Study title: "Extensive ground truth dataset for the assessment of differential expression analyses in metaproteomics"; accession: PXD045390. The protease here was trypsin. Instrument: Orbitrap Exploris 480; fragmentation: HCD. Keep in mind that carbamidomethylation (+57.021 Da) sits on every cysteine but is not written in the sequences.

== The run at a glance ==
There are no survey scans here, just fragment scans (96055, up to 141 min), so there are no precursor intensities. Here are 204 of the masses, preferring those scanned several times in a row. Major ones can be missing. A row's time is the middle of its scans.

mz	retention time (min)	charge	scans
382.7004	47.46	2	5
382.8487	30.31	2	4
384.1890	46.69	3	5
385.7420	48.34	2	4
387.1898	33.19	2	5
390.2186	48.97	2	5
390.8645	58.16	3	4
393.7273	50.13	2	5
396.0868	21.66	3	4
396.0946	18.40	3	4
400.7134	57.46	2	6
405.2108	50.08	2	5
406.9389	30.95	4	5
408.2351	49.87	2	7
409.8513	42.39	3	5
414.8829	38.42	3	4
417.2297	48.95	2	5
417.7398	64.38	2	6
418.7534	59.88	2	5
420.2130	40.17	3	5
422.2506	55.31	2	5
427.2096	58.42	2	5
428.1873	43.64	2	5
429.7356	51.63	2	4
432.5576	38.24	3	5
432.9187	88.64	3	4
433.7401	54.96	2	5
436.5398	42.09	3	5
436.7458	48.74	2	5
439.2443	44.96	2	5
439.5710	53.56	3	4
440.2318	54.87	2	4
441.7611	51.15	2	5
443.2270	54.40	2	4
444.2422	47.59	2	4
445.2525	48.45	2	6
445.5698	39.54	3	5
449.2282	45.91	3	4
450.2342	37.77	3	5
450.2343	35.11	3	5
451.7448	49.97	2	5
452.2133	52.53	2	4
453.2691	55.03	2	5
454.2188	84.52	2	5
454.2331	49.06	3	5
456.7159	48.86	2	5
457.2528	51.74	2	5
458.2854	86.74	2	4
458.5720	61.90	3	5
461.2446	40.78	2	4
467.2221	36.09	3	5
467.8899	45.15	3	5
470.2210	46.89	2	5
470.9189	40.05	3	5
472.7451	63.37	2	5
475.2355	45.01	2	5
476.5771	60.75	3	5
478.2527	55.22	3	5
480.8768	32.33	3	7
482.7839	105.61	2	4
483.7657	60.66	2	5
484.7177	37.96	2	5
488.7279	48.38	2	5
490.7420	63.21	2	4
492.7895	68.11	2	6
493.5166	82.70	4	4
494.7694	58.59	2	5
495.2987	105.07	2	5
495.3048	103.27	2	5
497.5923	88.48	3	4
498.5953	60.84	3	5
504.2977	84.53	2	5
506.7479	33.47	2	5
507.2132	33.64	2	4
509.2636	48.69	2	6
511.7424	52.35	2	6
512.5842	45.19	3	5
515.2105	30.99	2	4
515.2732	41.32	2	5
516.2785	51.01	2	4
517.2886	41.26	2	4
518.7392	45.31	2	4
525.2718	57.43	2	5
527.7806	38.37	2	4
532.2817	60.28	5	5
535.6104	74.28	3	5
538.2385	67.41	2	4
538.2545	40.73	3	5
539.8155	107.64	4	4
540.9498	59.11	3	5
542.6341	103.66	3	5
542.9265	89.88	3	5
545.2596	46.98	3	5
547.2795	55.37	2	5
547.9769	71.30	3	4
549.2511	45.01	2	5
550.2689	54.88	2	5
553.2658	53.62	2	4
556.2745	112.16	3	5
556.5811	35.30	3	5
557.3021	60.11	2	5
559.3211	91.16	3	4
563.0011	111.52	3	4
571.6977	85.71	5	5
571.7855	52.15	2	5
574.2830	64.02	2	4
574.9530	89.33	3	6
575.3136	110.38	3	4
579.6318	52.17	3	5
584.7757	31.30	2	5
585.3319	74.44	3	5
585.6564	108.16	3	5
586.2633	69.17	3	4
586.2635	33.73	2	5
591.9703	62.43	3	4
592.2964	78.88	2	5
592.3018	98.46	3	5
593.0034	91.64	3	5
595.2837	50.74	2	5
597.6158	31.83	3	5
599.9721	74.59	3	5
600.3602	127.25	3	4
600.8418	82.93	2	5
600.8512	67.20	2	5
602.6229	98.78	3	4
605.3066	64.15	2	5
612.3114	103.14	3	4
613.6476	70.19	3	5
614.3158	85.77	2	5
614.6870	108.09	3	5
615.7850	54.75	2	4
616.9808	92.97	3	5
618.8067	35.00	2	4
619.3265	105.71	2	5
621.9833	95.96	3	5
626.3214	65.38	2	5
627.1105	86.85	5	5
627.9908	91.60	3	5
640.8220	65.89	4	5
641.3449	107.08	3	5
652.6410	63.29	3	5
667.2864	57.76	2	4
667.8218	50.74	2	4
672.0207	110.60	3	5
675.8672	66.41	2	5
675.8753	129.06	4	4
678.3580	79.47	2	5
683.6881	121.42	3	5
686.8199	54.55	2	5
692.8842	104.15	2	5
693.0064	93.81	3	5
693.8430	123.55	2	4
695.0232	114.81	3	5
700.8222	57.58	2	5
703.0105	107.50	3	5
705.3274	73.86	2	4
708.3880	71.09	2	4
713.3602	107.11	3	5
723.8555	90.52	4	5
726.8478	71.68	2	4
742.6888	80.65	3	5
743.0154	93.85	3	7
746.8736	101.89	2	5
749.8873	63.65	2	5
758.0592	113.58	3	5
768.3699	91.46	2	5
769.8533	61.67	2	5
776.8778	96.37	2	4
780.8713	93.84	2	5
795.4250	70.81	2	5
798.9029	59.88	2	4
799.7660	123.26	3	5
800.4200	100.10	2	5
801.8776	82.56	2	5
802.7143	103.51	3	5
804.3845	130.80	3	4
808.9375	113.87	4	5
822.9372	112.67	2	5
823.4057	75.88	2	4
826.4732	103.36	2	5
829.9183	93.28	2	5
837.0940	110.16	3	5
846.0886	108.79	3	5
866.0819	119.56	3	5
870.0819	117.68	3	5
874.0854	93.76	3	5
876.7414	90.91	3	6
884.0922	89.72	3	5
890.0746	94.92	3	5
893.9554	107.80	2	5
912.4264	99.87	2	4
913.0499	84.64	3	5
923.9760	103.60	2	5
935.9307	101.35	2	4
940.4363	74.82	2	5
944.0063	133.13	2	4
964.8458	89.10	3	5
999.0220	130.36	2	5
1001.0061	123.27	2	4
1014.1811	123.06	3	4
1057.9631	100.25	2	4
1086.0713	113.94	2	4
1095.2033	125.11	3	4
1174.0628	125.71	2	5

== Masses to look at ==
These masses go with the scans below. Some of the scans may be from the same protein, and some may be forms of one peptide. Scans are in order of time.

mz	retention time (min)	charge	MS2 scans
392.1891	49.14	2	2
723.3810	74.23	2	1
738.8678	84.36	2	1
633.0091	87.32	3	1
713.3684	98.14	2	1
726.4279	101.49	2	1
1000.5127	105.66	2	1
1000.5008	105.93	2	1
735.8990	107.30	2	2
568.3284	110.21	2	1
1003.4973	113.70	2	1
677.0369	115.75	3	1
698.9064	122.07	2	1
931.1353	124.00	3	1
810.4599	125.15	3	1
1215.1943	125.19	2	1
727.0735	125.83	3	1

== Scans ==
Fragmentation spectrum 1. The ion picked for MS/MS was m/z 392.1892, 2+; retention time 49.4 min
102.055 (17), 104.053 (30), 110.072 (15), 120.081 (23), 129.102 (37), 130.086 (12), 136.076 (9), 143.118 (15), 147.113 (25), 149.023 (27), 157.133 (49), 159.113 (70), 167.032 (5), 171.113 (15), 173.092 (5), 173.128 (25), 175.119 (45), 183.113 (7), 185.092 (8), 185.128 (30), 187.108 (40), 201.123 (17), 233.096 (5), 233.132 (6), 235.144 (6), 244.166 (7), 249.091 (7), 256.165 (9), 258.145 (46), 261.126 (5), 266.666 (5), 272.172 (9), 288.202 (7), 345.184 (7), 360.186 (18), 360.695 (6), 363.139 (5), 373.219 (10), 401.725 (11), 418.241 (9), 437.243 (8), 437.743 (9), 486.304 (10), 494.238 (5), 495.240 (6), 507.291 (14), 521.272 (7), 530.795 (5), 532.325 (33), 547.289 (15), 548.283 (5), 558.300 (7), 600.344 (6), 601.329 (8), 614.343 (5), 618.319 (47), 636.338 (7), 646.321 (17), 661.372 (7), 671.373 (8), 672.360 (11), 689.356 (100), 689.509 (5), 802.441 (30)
Identified fragments: none
Assignment: none found

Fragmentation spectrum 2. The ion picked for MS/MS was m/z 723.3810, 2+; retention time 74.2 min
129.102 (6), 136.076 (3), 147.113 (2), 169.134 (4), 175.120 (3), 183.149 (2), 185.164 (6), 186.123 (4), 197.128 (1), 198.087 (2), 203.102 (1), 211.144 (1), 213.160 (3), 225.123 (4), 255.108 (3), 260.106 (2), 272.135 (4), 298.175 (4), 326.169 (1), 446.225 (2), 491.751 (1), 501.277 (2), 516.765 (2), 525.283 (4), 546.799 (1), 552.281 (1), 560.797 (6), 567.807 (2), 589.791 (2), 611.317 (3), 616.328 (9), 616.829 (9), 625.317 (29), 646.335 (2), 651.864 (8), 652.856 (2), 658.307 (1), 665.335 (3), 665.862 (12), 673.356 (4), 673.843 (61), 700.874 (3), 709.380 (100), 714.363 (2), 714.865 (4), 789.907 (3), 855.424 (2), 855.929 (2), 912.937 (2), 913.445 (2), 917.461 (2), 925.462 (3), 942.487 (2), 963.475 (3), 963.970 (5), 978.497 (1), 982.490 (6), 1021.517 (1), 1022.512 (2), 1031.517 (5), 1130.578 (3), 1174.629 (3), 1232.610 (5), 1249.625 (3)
Identified fragments: 175.120 is y1; 917.461 is y8; 1031.517 is y9; 1130.578 is y10; 203.102 is b2; 298.175 is b3-18; 714.865 is precursor-17^2+
Assignment: TTIVNNESADILR
Reliability: fairly confident, 90%
Source protein: Glutathione-S-transferase (RL0015, Q1MNE2, Rhizobium johnstonii)

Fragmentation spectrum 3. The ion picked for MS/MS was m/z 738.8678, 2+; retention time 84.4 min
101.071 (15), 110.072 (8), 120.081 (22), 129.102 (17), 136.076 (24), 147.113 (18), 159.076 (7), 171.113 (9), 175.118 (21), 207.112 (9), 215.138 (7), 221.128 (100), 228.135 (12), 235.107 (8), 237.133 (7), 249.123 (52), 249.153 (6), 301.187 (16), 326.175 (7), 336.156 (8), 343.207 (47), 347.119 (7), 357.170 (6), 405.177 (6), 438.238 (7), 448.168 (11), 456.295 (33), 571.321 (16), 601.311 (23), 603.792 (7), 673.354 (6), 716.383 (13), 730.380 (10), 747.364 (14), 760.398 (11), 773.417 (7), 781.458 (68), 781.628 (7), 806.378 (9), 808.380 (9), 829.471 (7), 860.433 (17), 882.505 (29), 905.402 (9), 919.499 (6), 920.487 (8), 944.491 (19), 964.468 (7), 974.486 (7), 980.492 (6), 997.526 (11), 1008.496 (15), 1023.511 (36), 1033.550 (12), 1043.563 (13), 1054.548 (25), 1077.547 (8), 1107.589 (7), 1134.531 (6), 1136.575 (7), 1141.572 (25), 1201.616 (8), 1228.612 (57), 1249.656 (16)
Identified fragments: 175.118 is y1; 343.207 is y3; 456.295 is y4; 571.321 is y5; 781.458 is y7; 882.505 is y8; 997.526 is y9; 1054.548 is y10; 1141.572 is y11; 1228.612 is y12; 249.123 is b2; 336.156 is b3; 1134.531 is b11; 980.492 is y9-17; 405.177 is b4-18; 221.128 is a2; 207.112 is int. FS-28; 235.107 is int. FS; 347.119 is int. SSGD; 120.081 is imm F
Assignment: TFSSGDTPLDIPAR
Reliability: confident, 99%
Source protein: Two-component response regulator transcriptional regulatory protein (RL4107, Q1MBT7, Rhizobium johnstonii)

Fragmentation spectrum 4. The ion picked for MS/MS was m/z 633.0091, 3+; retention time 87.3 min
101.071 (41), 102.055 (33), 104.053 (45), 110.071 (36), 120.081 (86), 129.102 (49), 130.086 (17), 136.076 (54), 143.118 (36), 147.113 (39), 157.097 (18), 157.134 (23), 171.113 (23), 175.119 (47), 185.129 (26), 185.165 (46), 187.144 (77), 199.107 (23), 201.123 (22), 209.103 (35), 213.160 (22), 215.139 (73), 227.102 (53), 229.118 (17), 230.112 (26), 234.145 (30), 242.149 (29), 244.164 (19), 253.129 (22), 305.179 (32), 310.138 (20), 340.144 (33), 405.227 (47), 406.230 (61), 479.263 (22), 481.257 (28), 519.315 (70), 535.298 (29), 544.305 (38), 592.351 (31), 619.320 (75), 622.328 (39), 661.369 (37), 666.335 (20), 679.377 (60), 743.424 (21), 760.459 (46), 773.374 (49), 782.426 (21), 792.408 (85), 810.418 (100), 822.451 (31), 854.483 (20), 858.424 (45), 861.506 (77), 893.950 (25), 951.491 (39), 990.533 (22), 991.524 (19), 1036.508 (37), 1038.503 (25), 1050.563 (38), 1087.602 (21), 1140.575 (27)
Identified fragments: 147.113 is y1; 234.145 is y2; 305.179 is y3; 406.230 is y4; 519.315 is y5; 760.459 is y7; 861.506 is y8; 1087.602 is y10; 544.305 is y10^2+; 213.160 is b2; 479.263 is b4; 592.351 is b5; 679.377 is b6; 810.418 is b7; 1036.508 is b9; 129.102 is y1-18; 130.086 is y1-17; 743.424 is y7-17; 535.298 is y10-18^2+; 661.369 is b6-18; 792.408 is b7-18; 185.165 is a2; 782.426 is a7; 187.144 is int. LT-28; 199.107 is int. PE-28; 201.123 is int. LS; 215.139 is int. LT; 227.102 is int. PE; 230.112 is int. TQ; 242.149 is int. QL; 101.071 is imm Q; 102.055 is imm E; 104.053 is imm M; 110.071 is imm H
Assignment: VIEHLSMPETQLLTASK
Reliability: confident, 99%
Source protein: Substrate binding component of ABC transporter (pRL120262, Q1M4J7, Rhizobium johnstonii)

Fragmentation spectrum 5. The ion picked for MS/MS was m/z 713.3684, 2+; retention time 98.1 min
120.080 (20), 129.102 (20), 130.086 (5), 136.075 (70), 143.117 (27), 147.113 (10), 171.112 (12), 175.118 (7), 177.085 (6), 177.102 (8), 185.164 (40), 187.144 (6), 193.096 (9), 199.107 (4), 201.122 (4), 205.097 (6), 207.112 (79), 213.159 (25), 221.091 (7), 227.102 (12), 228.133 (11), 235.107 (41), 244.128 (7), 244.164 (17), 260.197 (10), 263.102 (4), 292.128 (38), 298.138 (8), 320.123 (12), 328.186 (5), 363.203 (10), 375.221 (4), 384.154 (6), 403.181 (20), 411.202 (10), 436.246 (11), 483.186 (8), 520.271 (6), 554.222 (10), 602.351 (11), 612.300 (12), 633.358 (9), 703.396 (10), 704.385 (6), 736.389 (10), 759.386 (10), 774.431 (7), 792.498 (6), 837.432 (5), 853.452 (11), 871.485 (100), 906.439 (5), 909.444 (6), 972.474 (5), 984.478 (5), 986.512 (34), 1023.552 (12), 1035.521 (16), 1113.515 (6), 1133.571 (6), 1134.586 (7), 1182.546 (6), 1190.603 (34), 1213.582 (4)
Identified fragments: 177.085 is y2; 403.181 is y4; 759.386 is y7; 171.112 is b2; 228.133 is b3; 1023.552 is b9; 143.117 is a2; 136.075 is imm Y
Assignment: GIGYYLDKLPEAS
Reliability: confident, 99%
Source protein: Two-component response regulator transcriptional regulatory protein (RL4107, Q1MBT7, Rhizobium johnstonii)
Probably co-isolated: AYGFDPATGGLDLK, 2+, precursor 712.86. Ions: 147.113 is y1; 235.107 is b2; 260.197 is y2; 292.128 is b3; 375.221 is y3; 554.222 is b5; 602.351 is y6; 703.396 is y7; 774.431 is y8; 871.485 is y9; 986.512 is y10; 1190.603 is y12

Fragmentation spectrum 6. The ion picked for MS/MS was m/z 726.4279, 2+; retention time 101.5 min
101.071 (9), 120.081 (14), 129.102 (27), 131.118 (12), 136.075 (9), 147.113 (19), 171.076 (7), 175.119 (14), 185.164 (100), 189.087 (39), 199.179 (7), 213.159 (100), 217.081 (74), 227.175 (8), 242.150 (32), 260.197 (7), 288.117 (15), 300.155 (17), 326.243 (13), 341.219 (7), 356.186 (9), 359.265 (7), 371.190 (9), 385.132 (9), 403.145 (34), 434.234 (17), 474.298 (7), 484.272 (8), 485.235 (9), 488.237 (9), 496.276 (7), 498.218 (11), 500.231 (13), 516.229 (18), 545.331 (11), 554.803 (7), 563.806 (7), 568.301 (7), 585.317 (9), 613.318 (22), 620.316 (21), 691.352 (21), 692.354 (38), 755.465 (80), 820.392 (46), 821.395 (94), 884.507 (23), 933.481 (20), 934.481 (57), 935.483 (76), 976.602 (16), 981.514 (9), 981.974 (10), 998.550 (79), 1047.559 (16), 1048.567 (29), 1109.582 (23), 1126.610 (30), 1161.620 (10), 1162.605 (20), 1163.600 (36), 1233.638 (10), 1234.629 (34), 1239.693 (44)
Identified fragments: 147.113 is y1; 260.197 is y2; 359.265 is y3; 545.331 is y5; 755.465 is y7; 884.507 is y8; 998.550 is y9; 1126.610 is y10; 563.806 is y10^2+; 1239.693 is y11; 213.159 is b2; 326.243 is b3; 129.102 is y1-18; 1109.582 is y10-17; 554.803 is y10-18^2+; 185.164 is a2; 300.155 is int. IAD; 341.219 is int. VLQ; 485.235 is int. LQNE; 496.276 is int. PIADV; 101.071 is imm Q
Assignment: IVLQNEPIADVLK
Reliability: confident, 99%
Source protein: Substrate binding component of ABC transporter (pRL120262, Q1M4J7, Rhizobium johnstonii)
Probably co-isolated: SEADLIEAWSTAR, 2+, precursor 724.85. Ions: 175.119 is y1; 217.081 is b2; 288.117 is b3; 403.145 is b4; 434.234 is y4; 516.229 is b5; 620.316 is y5; 691.352 is y6; 820.392 is y7; 933.481 is y8

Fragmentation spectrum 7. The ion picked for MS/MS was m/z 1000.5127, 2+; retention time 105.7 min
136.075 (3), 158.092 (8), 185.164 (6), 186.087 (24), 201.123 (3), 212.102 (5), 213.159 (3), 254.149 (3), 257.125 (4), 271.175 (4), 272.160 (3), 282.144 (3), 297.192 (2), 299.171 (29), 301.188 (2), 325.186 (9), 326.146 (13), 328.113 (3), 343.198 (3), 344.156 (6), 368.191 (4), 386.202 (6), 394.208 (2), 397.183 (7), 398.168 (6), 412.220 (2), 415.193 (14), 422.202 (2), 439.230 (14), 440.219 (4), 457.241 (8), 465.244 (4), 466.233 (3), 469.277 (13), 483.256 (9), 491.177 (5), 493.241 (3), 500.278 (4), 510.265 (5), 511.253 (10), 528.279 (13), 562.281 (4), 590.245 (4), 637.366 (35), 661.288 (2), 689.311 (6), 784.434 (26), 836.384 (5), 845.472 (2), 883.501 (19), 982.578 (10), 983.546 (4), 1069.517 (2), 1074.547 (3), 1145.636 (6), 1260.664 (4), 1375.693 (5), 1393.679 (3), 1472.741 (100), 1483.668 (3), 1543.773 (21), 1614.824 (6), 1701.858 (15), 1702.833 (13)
Identified fragments: 301.188 is y3; 469.277 is y5; 637.366 is y7; 784.434 is y8; 883.501 is y9; 982.578 is y10; 1145.636 is y11; 1260.664 is y12; 1375.693 is y13; 1472.741 is y14; 1543.773 is y15; 1614.824 is y16; 1701.858 is y17; 186.087 is b2; 299.171 is b3; 386.202 is b4; 457.241 is b5; 528.279 is b6; 282.144 is b3-17; 368.191 is b4-18; 439.230 is b5-18; 440.219 is b5-17; 510.265 is b6-18; 511.253 is b6-17; 158.092 is a2; 271.175 is a3; 201.123 is int. IS; 254.149 is int. AIS-18; 272.160 is int. AIS; 328.113 is int. PDD; 343.198 is int. AISA; 394.208 is int. PAPAG; 491.177 is int. PDDY; 590.245 is int. PDDYV; 689.311 is int. PDDYVV; 136.075 is imm Y
Assignment: NAISAAPDDYVVFPAPAGPK
Reliability: confident, 99%
Source protein: Substrate binding component of ABC transporter (pRL120262, Q1M4J7, Rhizobium johnstonii)

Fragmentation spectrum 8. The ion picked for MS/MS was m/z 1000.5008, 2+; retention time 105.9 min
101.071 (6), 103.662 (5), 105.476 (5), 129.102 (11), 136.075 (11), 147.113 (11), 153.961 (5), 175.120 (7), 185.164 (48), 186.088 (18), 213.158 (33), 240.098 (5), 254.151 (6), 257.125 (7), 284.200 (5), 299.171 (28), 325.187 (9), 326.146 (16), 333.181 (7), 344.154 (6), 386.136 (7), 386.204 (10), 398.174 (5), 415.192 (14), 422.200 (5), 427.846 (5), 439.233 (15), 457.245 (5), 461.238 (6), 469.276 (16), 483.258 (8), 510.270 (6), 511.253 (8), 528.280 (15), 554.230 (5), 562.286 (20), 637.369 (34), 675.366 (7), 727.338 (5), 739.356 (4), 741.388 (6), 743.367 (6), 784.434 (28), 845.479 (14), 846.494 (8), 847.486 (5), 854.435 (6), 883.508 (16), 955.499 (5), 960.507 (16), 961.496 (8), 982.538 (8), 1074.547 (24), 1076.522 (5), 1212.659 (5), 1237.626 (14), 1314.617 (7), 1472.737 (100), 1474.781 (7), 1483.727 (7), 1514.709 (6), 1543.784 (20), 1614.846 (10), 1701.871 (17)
The same precursor as scan 7 and at about the same time. Recurring here: scan 7's y5, y7, y8, y9, y14, y15, y16 and y17.
Identified fragments: 147.113 is y1; 469.276 is y5; 637.369 is y7; 784.434 is y8; 883.508 is y9; 1472.737 is y14; 1543.784 is y15; 1614.846 is y16; 1701.871 is y17; 186.088 is b2; 299.171 is b3; 386.204 is b4; 457.245 is b5; 528.280 is b6; 129.102 is y1-18; 439.233 is b5-18; 510.270 is b6-18; 511.253 is b6-17; 1514.709 is b15-17; 136.075 is imm Y
Assignment: NAISAAPDDYVVFPAPAGPK
Reliability: fairly confident, 90%
Source protein: Substrate binding component of ABC transporter (pRL120262, Q1M4J7, Rhizobium johnstonii)
Probably co-isolated: IVADTENLVKEYEQQYNDGLITQGEK, 3+, precursor 999.83. Ions: 213.158 is b2; 284.200 is b3; 461.238 is y4; 562.286 is y5; 675.366 is y6; 845.479 is y8; 960.507 is y9; 1074.547 is y10

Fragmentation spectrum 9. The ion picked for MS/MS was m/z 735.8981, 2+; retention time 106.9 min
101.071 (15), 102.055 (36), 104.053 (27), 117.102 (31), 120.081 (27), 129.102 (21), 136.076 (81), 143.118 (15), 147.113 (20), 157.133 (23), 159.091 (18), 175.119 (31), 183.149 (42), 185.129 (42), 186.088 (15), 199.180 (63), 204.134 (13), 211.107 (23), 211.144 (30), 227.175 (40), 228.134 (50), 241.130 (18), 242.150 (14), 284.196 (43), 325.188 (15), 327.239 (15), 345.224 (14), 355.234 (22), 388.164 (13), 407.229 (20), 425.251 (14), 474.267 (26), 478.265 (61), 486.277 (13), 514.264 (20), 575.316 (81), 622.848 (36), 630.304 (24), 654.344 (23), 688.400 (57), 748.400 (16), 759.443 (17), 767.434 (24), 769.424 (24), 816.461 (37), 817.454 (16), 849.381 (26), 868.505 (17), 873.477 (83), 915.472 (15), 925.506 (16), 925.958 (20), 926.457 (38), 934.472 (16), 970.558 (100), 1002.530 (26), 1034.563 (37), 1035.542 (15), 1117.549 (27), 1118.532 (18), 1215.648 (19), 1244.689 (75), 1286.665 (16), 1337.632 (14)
Identified fragments: 147.113 is y1; 204.134 is y2; 970.558 is y9; 1215.648 is y12; 1286.665 is y13; 185.129 is b2; 129.102 is y1-18; 157.133 is a2; 101.071 is imm Q; 104.053 is imm M
Assignment: LAAGGMPQSLLDLGK
Reliability: fairly confident, 90%
Source protein: Substrate binding component of ABC transporter (pRL120262, Q1M4J7, Rhizobium johnstonii)
Probably co-isolated: LIGAPPGYVGYDEGGALTEAVR, 3+, precursor 735.71. Ions: 175.119 is y1; 227.175 is b2; 284.196 is b3; 345.224 is y3; 355.234 is b4; 474.267 is y4; 575.316 is y5; 688.400 is y6; 769.424 is b8; 816.461 is y8; 873.477 is y9; 1117.549 is y11; 1337.632 is y13

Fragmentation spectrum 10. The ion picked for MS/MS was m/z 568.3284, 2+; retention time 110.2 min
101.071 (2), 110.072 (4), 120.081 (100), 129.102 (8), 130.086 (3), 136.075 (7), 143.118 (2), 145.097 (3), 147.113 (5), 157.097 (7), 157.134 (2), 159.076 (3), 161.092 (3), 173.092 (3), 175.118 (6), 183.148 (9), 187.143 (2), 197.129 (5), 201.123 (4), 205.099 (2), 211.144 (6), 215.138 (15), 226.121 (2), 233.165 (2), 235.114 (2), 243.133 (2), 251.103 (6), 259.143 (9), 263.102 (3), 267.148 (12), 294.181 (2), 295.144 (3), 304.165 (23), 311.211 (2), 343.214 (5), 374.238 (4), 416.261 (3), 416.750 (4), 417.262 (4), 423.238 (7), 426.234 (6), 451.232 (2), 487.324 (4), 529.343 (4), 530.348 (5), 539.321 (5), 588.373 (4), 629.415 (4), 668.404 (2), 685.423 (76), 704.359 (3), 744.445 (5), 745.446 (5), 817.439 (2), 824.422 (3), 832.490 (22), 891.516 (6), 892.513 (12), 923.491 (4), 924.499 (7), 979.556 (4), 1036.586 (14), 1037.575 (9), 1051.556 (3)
Identified fragments: 147.113 is y1; 374.238 is y3; 487.324 is y4; 588.373 is y5; 685.423 is y6; 343.214 is y6^2+; 832.490 is y7; 416.750 is y7^2+; 979.556 is y8; 1036.586 is y9; 157.097 is b2; 304.165 is b3; 451.232 is b4; 130.086 is y1-17; 668.404 is y6-17; 129.102 is a2; 423.238 is a4; 187.143 is int. TL-28; 197.129 is int. TL-18; 205.099 is int. GF; 215.138 is int. TL; 267.148 is int. FF-28; 295.144 is int. FF; 426.234 is int. PTLN; 539.321 is int. PTLNI; 120.081 is imm F
Assignment: VGFFPTLNIK
Reliability: confident, 99%
Source protein: Substrate binding component of ABC transporter (pRL120262, Q1M4J7, Rhizobium johnstonii)

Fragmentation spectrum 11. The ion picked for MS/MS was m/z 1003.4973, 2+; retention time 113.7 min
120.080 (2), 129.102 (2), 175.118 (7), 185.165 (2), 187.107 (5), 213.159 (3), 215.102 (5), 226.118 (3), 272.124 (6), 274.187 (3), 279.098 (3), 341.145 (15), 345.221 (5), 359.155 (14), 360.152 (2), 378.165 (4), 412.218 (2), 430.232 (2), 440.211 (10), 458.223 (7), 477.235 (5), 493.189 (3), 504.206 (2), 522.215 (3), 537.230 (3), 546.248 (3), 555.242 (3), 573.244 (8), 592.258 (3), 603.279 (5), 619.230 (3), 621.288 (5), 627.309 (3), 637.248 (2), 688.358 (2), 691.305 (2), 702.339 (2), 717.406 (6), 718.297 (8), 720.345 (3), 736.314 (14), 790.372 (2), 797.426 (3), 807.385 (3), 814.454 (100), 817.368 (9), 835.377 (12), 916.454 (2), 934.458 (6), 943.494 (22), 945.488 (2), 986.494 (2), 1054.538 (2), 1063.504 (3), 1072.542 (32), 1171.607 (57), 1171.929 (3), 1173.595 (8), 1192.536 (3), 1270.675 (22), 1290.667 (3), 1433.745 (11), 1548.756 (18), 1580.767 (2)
Identified fragments: 175.118 is y1; 274.187 is y2; 345.221 is y3; 717.406 is y6; 814.454 is y7; 943.494 is y8; 1072.542 is y9; 1171.607 is y10; 1270.675 is y11; 1433.745 is y12; 1548.756 is y13; 215.102 is b2; 272.124 is b3; 359.155 is b4; 458.223 is b5; 573.244 is b6; 736.314 is b7; 835.377 is b8; 934.458 is b9; 1063.504 is b10; 1192.536 is b11; 797.426 is y7-17; 1054.538 is y9-18; 341.145 is b4-18; 440.211 is b5-18; 555.242 is b6-18; 718.297 is b7-18; 817.368 is b8-18; 187.107 is a2; 807.385 is a8; 226.118 is int. PQ; 279.098 is int. DY; 378.165 is int. VDY; 477.235 is int. VDYV; 120.080 is imm F
Assignment: DVGSVDYVVEEPPQFAVR
Reliability: confident, 99%
Source protein: Substrate binding component of ABC transporter (pRL120262, Q1M4J7, Rhizobium johnstonii)

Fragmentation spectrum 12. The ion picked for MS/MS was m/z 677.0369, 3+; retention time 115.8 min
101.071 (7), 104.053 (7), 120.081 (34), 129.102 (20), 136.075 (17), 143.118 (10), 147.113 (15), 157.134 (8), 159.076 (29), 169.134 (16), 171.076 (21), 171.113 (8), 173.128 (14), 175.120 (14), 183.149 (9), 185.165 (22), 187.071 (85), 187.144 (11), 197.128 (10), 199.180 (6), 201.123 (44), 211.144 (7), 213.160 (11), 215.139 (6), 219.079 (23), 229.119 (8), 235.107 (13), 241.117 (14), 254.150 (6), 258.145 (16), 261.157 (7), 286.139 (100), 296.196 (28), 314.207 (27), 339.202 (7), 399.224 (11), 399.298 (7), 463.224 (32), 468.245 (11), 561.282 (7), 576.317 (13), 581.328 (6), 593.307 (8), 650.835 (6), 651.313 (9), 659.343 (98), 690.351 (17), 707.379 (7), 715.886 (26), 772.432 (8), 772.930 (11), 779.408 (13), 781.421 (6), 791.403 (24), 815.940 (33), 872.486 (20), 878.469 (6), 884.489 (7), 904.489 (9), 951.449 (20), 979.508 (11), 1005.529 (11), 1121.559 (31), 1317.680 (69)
Identified fragments: 147.113 is y1; 261.157 is y2; 651.313 is y6; 779.408 is y7; 951.449 is y9; 1121.559 is y11; 561.282 is y11^2+; 1317.680 is y13; 659.343 is y13^2+; 715.886 is y14^2+; 772.432 is y15^2+; 815.940 is y16^2+; 872.486 is y17^2+; 187.071 is b2; 286.139 is b3; 399.224 is b4; 129.102 is y1-18; 650.835 is y13-17^2+; 707.379 is y14-17^2+; 468.245 is b5-18; 581.328 is b6-18; 159.076 is a2; 258.145 is a3; 143.118 is int. AV-28; 169.134 is int. PV-28; 171.113 is int. AV; 173.128 is int. IS-28; 183.149 is int. LP-28; 185.165 is int. VI-28; 197.128 is int. PV; 201.123 is int. IS; 211.144 is int. LP; 213.160 is int. VI; 254.150 is int. PVG; 296.196 is int. ISL-18; 314.207 is int. ISL; 120.081 is imm F; 772.930 is y15^2+ 13C
Assignment: DAVISLLPVGLGDKGGEFNK
Reliability: confident, 99%
Source protein: Substrate binding component of ABC transporter (pRL120262, Q1M4J7, Rhizobium johnstonii)
Probably co-isolated: VNGSCDMFLTLTNLGSGSR, 3+, precursor 676.99. Ions: 175.120 is y1; 463.224 is y5; 690.351 is y7; 791.403 is y8; 904.489 is y9; 1005.529 is y10

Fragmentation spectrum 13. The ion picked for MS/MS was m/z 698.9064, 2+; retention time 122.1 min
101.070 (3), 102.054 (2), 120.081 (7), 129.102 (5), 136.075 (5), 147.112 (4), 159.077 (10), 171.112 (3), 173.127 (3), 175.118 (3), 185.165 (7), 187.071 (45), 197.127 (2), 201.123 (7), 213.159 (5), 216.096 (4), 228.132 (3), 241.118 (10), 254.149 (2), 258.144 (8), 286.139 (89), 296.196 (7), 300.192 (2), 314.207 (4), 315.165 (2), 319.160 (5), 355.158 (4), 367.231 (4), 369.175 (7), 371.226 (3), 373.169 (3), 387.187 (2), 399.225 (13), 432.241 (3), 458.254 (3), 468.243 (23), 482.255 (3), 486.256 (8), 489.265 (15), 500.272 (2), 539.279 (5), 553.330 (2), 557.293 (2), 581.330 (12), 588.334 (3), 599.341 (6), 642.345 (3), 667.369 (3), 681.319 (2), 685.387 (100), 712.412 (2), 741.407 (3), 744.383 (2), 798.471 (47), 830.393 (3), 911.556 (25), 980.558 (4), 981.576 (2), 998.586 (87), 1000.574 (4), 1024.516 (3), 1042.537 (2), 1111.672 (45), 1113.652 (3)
Relative to scan 12, this peptide measures about 632.29 Da lighter. The peaks in common include scan 12's b2, b3, b4 and y1. Moved by the same mass: scan 12's y9 to 319.160 (y3 here), y11 to 489.265 (y5 here), y13 to 685.387 (y7 here).
Identified fragments: 147.112 is y1; 319.160 is y3; 432.241 is y4; 489.265 is y5; 588.334 is y6; 685.387 is y7; 798.471 is y8; 911.556 is y9; 998.586 is y10; 1111.672 is y11; 187.071 is b2; 286.139 is b3; 399.225 is b4; 486.256 is b5; 599.341 is b6; 129.102 is y1-18; 468.243 is b5-18; 581.330 is b6-18; 159.077 is a2; 258.144 is a3; 371.226 is a4; 171.112 is int. AV; 173.127 is int. IS-28; 185.165 is int. VI-28; 197.127 is int. PV; 201.123 is int. IS; 213.159 is int. VI; 228.132 is int. GLG; 254.149 is int. PVG; 296.196 is int. ISL-18; 300.192 is int. VIS; 314.207 is int. ISL; 367.231 is int. LPVG; 539.279 is int. PVGLGD
Assignment: DAVISLLPVGLGDK
Reliability: confident, 99%
Source protein: Substrate binding component of ABC transporter (pRL120262, Q1M4J7, Rhizobium johnstonii)

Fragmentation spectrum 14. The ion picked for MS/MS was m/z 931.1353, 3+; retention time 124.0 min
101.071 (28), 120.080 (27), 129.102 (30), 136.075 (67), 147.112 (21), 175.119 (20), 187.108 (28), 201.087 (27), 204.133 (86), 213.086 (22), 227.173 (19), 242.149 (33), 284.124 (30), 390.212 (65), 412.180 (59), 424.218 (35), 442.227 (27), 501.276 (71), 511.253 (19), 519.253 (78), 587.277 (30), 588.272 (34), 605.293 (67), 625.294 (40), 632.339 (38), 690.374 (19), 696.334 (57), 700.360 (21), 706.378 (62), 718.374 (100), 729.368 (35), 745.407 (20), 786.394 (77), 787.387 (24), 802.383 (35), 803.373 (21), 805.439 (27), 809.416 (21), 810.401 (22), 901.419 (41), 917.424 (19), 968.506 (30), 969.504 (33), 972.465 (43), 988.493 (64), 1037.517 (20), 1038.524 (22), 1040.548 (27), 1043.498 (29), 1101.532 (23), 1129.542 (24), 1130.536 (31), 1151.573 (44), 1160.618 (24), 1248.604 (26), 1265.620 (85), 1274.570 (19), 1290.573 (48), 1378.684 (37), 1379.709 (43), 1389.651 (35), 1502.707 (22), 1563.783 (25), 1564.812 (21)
Identified fragments: 147.112 is y1; 204.133 is y2; 390.212 is y3; 519.253 is y4; 632.339 is y5; 988.493 is y8; 1151.573 is y9; 1265.620 is y10; 1378.684 is y11; 1563.783 is y13; 1037.517 is y19^2+; 201.087 is b2; 442.227 is b4; 605.293 is b5; 718.374 is b6; 1129.542 is b11; 129.102 is y1-18; 187.108 is y2-17; 1248.604 is y10-17; 424.218 is b4-18; 587.277 is b5-18; 588.272 is b5-17; 700.360 is b6-18; 227.173 is int. LI; 242.149 is int. LQ; 412.180 is int. PAGAD; 511.253 is int. PAGADV; 101.071 is imm Q; 136.075 is imm Y; 1130.536 is b11 13C
Assignment: EALQYLPAGADVNALNYDQLIEWGK
Reliability: confident, 99%
Source protein: Substrate binding component of ABC transporter (pRL120262, Q1M4J7, Rhizobium johnstonii)

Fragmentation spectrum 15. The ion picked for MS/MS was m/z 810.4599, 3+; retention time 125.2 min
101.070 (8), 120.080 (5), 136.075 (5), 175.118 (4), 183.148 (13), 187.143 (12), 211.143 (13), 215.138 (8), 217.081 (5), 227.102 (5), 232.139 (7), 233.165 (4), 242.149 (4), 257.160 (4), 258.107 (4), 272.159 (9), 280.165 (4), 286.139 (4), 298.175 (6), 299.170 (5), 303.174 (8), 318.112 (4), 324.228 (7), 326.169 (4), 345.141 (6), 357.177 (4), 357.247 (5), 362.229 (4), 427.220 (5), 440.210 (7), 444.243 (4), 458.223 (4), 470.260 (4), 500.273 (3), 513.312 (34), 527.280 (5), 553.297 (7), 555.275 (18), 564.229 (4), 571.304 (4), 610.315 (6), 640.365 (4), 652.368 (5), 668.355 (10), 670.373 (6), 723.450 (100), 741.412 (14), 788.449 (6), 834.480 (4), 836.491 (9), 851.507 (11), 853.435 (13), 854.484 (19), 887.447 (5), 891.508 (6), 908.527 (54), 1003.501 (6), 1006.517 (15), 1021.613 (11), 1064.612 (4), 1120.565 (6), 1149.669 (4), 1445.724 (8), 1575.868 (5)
Identified fragments: 175.118 is y1; 232.139 is y2; 303.174 is y3; 513.312 is y5; 257.160 is y5^2+; 723.450 is y7; 362.229 is y7^2+; 851.507 is y8; 908.527 is y9; 1021.613 is y10; 1149.669 is y11; 1575.868 is y15; 788.449 is y15^2+; 215.138 is b2; 272.159 is b3; 500.273 is b5; 571.304 is b6; 670.373 is b7; 741.412 is b8; 854.484 is b9; 834.480 is y8-17; 891.508 is y9-17; 553.297 is b6-18; 652.368 is b7-18; 836.491 is b9-18; 187.143 is a2; 183.148 is int. LP-28; 211.143 is int. LP; 217.081 is int. SE; 242.149 is int. QL; 258.107 is int. EQ; 280.165 is int. PLS-18; 286.139 is int. GID; 298.175 is int. PLS; 299.170 is int. QLG; 324.228 is int. LPL; 345.141 is int. SEQ; 357.177 is int. GIDA; 427.220 is int. PLSE; 458.223 is int. LSEQ; 555.275 is int. PLSEQ; 668.355 is int. PLSEQL; 101.070 is imm Q
Assignment: TLGIDAVALPLSEQLGQPLPIAGR
Reliability: leaning, 80%
Alternative assignments: ALGIDTVALPLSEQLGQPLPIAGR, doubtful, 20%
Source protein: Glutamine--fructose-6-phosphate aminotransferase [isomerizing] (RL3812, Q1MCM8, Rhizobium johnstonii), if the peptide is right
Probably co-isolated: YDADVPLIVPEVNPDAISQFTK, 3+, precursor 811.08. Ions: 564.229 is b5; 610.315 is y5; 887.447 is b8; 1006.517 is y9; 1120.565 is y10; 1445.724 is y13

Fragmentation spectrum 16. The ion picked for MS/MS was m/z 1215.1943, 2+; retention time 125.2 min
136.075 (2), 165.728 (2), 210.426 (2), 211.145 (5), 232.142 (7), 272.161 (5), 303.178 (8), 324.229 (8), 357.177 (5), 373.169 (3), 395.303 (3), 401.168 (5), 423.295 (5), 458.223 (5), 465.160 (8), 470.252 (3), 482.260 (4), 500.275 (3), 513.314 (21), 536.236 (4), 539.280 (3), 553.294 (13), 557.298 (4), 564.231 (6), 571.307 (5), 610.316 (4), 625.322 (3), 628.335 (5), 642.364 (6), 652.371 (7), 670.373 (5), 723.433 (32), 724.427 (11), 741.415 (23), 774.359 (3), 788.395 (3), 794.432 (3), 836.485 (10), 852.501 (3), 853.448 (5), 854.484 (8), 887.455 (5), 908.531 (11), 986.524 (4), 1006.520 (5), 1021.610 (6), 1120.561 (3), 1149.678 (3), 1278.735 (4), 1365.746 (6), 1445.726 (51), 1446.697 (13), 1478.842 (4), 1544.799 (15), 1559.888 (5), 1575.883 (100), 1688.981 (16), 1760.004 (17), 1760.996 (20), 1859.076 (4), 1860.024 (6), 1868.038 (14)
Identified fragments: 232.142 is y2; 303.178 is y3; 513.314 is y5; 908.531 is y9; 1021.610 is y10; 1149.678 is y11; 1278.735 is y12; 1365.746 is y13; 1478.842 is y14; 1575.883 is y15; 1688.981 is y16; 1760.004 is y17; 1859.076 is y18; 272.161 is b3; 500.275 is b5; 571.307 is b6; 670.373 is b7; 741.415 is b8; 854.484 is b9; 482.260 is b5-18; 553.294 is b6-18; 652.371 is b7-18; 836.485 is b9-18; 211.145 is int. LP; 324.229 is int. LPL; 357.177 is int. GIDA; 458.223 is int. LSEQ; 1760.996 is y17 13C
Assignment: TLGIDAVALPLSEQLGQPLPIAGR
Reliability: fairly confident, 95%
Source protein: Glutamine--fructose-6-phosphate aminotransferase [isomerizing] (RL3812, Q1MCM8, Rhizobium johnstonii)

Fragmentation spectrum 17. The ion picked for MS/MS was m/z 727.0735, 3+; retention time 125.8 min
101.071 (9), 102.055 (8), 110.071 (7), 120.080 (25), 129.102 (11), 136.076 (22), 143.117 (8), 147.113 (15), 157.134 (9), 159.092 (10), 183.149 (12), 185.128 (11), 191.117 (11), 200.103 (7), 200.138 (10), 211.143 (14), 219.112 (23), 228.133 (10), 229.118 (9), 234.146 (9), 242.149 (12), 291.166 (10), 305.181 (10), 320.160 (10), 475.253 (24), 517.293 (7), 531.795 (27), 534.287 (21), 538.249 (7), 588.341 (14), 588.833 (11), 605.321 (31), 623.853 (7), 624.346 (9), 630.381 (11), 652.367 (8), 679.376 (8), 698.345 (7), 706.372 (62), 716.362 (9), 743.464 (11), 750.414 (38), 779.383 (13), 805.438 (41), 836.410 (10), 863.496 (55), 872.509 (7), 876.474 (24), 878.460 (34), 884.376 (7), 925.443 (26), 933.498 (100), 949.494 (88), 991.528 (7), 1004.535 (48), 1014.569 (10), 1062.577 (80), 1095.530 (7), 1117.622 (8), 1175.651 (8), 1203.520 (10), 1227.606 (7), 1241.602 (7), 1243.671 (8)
Identified fragments: 147.113 is y1; 234.146 is y2; 305.181 is y3; 534.287 is y5; 605.321 is y6; 706.372 is y7; 805.438 is y8; 876.474 is y9; 933.498 is y10; 1004.535 is y11; 1117.622 is y12; 211.143 is b2; 779.383 is b8; 878.460 is b9; 949.494 is b10; 1062.577 is b11; 1175.651 is b12; 129.102 is y1-18; 183.149 is a2; 157.134 is int. AL-28; 185.128 is int. AL; 200.103 is int. QA; 228.133 is int. AGV; 229.118 is int. DL; 242.149 is int. LAG; 538.249 is int. PPDLD; 101.071 is imm Q
Assignment: LPPDLDAGVALLAGAVTATQASK
Reliability: confident, 99%
Source protein: Substrate binding component of ABC transporter (pRL120262, Q1M4J7, Rhizobium johnstonii)
Probably co-isolated: AFTPEGISDGNNILAQLFGSK, 3+, precursor 727.04. Ions: 219.112 is b2; 291.166 is y3; 320.160 is b3; 679.376 is y6; 716.362 is b7; 750.414 is y7; 863.496 is y8; 1203.520 is b12

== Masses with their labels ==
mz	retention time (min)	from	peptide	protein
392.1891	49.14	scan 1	unknown	-
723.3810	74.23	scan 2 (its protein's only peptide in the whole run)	TTIVNNESADILR	Glutathione-S-transferase (Q1MNE2) (rests on one peptide)
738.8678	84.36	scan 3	TFSSGDTPLDIPAR	Two-component response regulator transcriptional regulatory protein (Q1MBT7)
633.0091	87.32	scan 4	VIEHLSMPETQLLTASK	Substrate binding component of ABC transporter (Q1M4J7)
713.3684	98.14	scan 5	GIGYYLDKLPEAS	Two-component response regulator transcriptional regulatory protein (Q1MBT7)
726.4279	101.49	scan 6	IVLQNEPIADVLK	Substrate binding component of ABC transporter (Q1M4J7)
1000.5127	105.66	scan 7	NAISAAPDDYVVFPAPAGPK	Substrate binding component of ABC transporter (Q1M4J7)
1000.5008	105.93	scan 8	NAISAAPDDYVVFPAPAGPK	Substrate binding component of ABC transporter (Q1M4J7)
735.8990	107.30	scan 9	LAAGGMPQSLLDLGK	Substrate binding component of ABC transporter (Q1M4J7)
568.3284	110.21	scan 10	VGFFPTLNIK	Substrate binding component of ABC transporter (Q1M4J7)
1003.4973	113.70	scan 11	DVGSVDYVVEEPPQFAVR	Substrate binding component of ABC transporter (Q1M4J7)
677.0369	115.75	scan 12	DAVISLLPVGLGDKGGEFNK	Substrate binding component of ABC transporter (Q1M4J7)
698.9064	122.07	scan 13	DAVISLLPVGLGDK	Substrate binding component of ABC transporter (Q1M4J7)
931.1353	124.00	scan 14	EALQYLPAGADVNALNYDQLIEWGK	Substrate binding component of ABC transporter (Q1M4J7)
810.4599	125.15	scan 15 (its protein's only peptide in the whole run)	TLGIDAVALPLSEQLGQPLPIAGR (uncertain)	Glutamine--fructose-6-phosphate aminotransferase [isomerizing] (Q1MCM8), if the peptide is right (rests on one peptide)
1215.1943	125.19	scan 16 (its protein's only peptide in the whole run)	TLGIDAVALPLSEQLGQPLPIAGR	Glutamine--fructose-6-phosphate aminotransferase [isomerizing] (Q1MCM8) (rests on one peptide)
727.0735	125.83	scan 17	LPPDLDAGVALLAGAVTATQASK	Substrate binding component of ABC transporter (Q1M4J7)

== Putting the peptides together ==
- Scans 3 and 5: 2 peptides of Two-component response regulator transcriptional regulatory protein (RL4107, Q1MBT7, Rhizobium johnstonii). These scans cover residues 140-153 and 213-225 of its 225 residues.
- Scans 4, 6, 7, 8, 9, 10, 11, 12, 13, 14 and 17: 10 peptides of Substrate binding component of ABC transporter (pRL120262, Q1M4J7, Rhizobium johnstonii). These scans cover residues 60-77, 118-132, 155-179, 270-289, 315-384 and 393-405 of its 436 residues.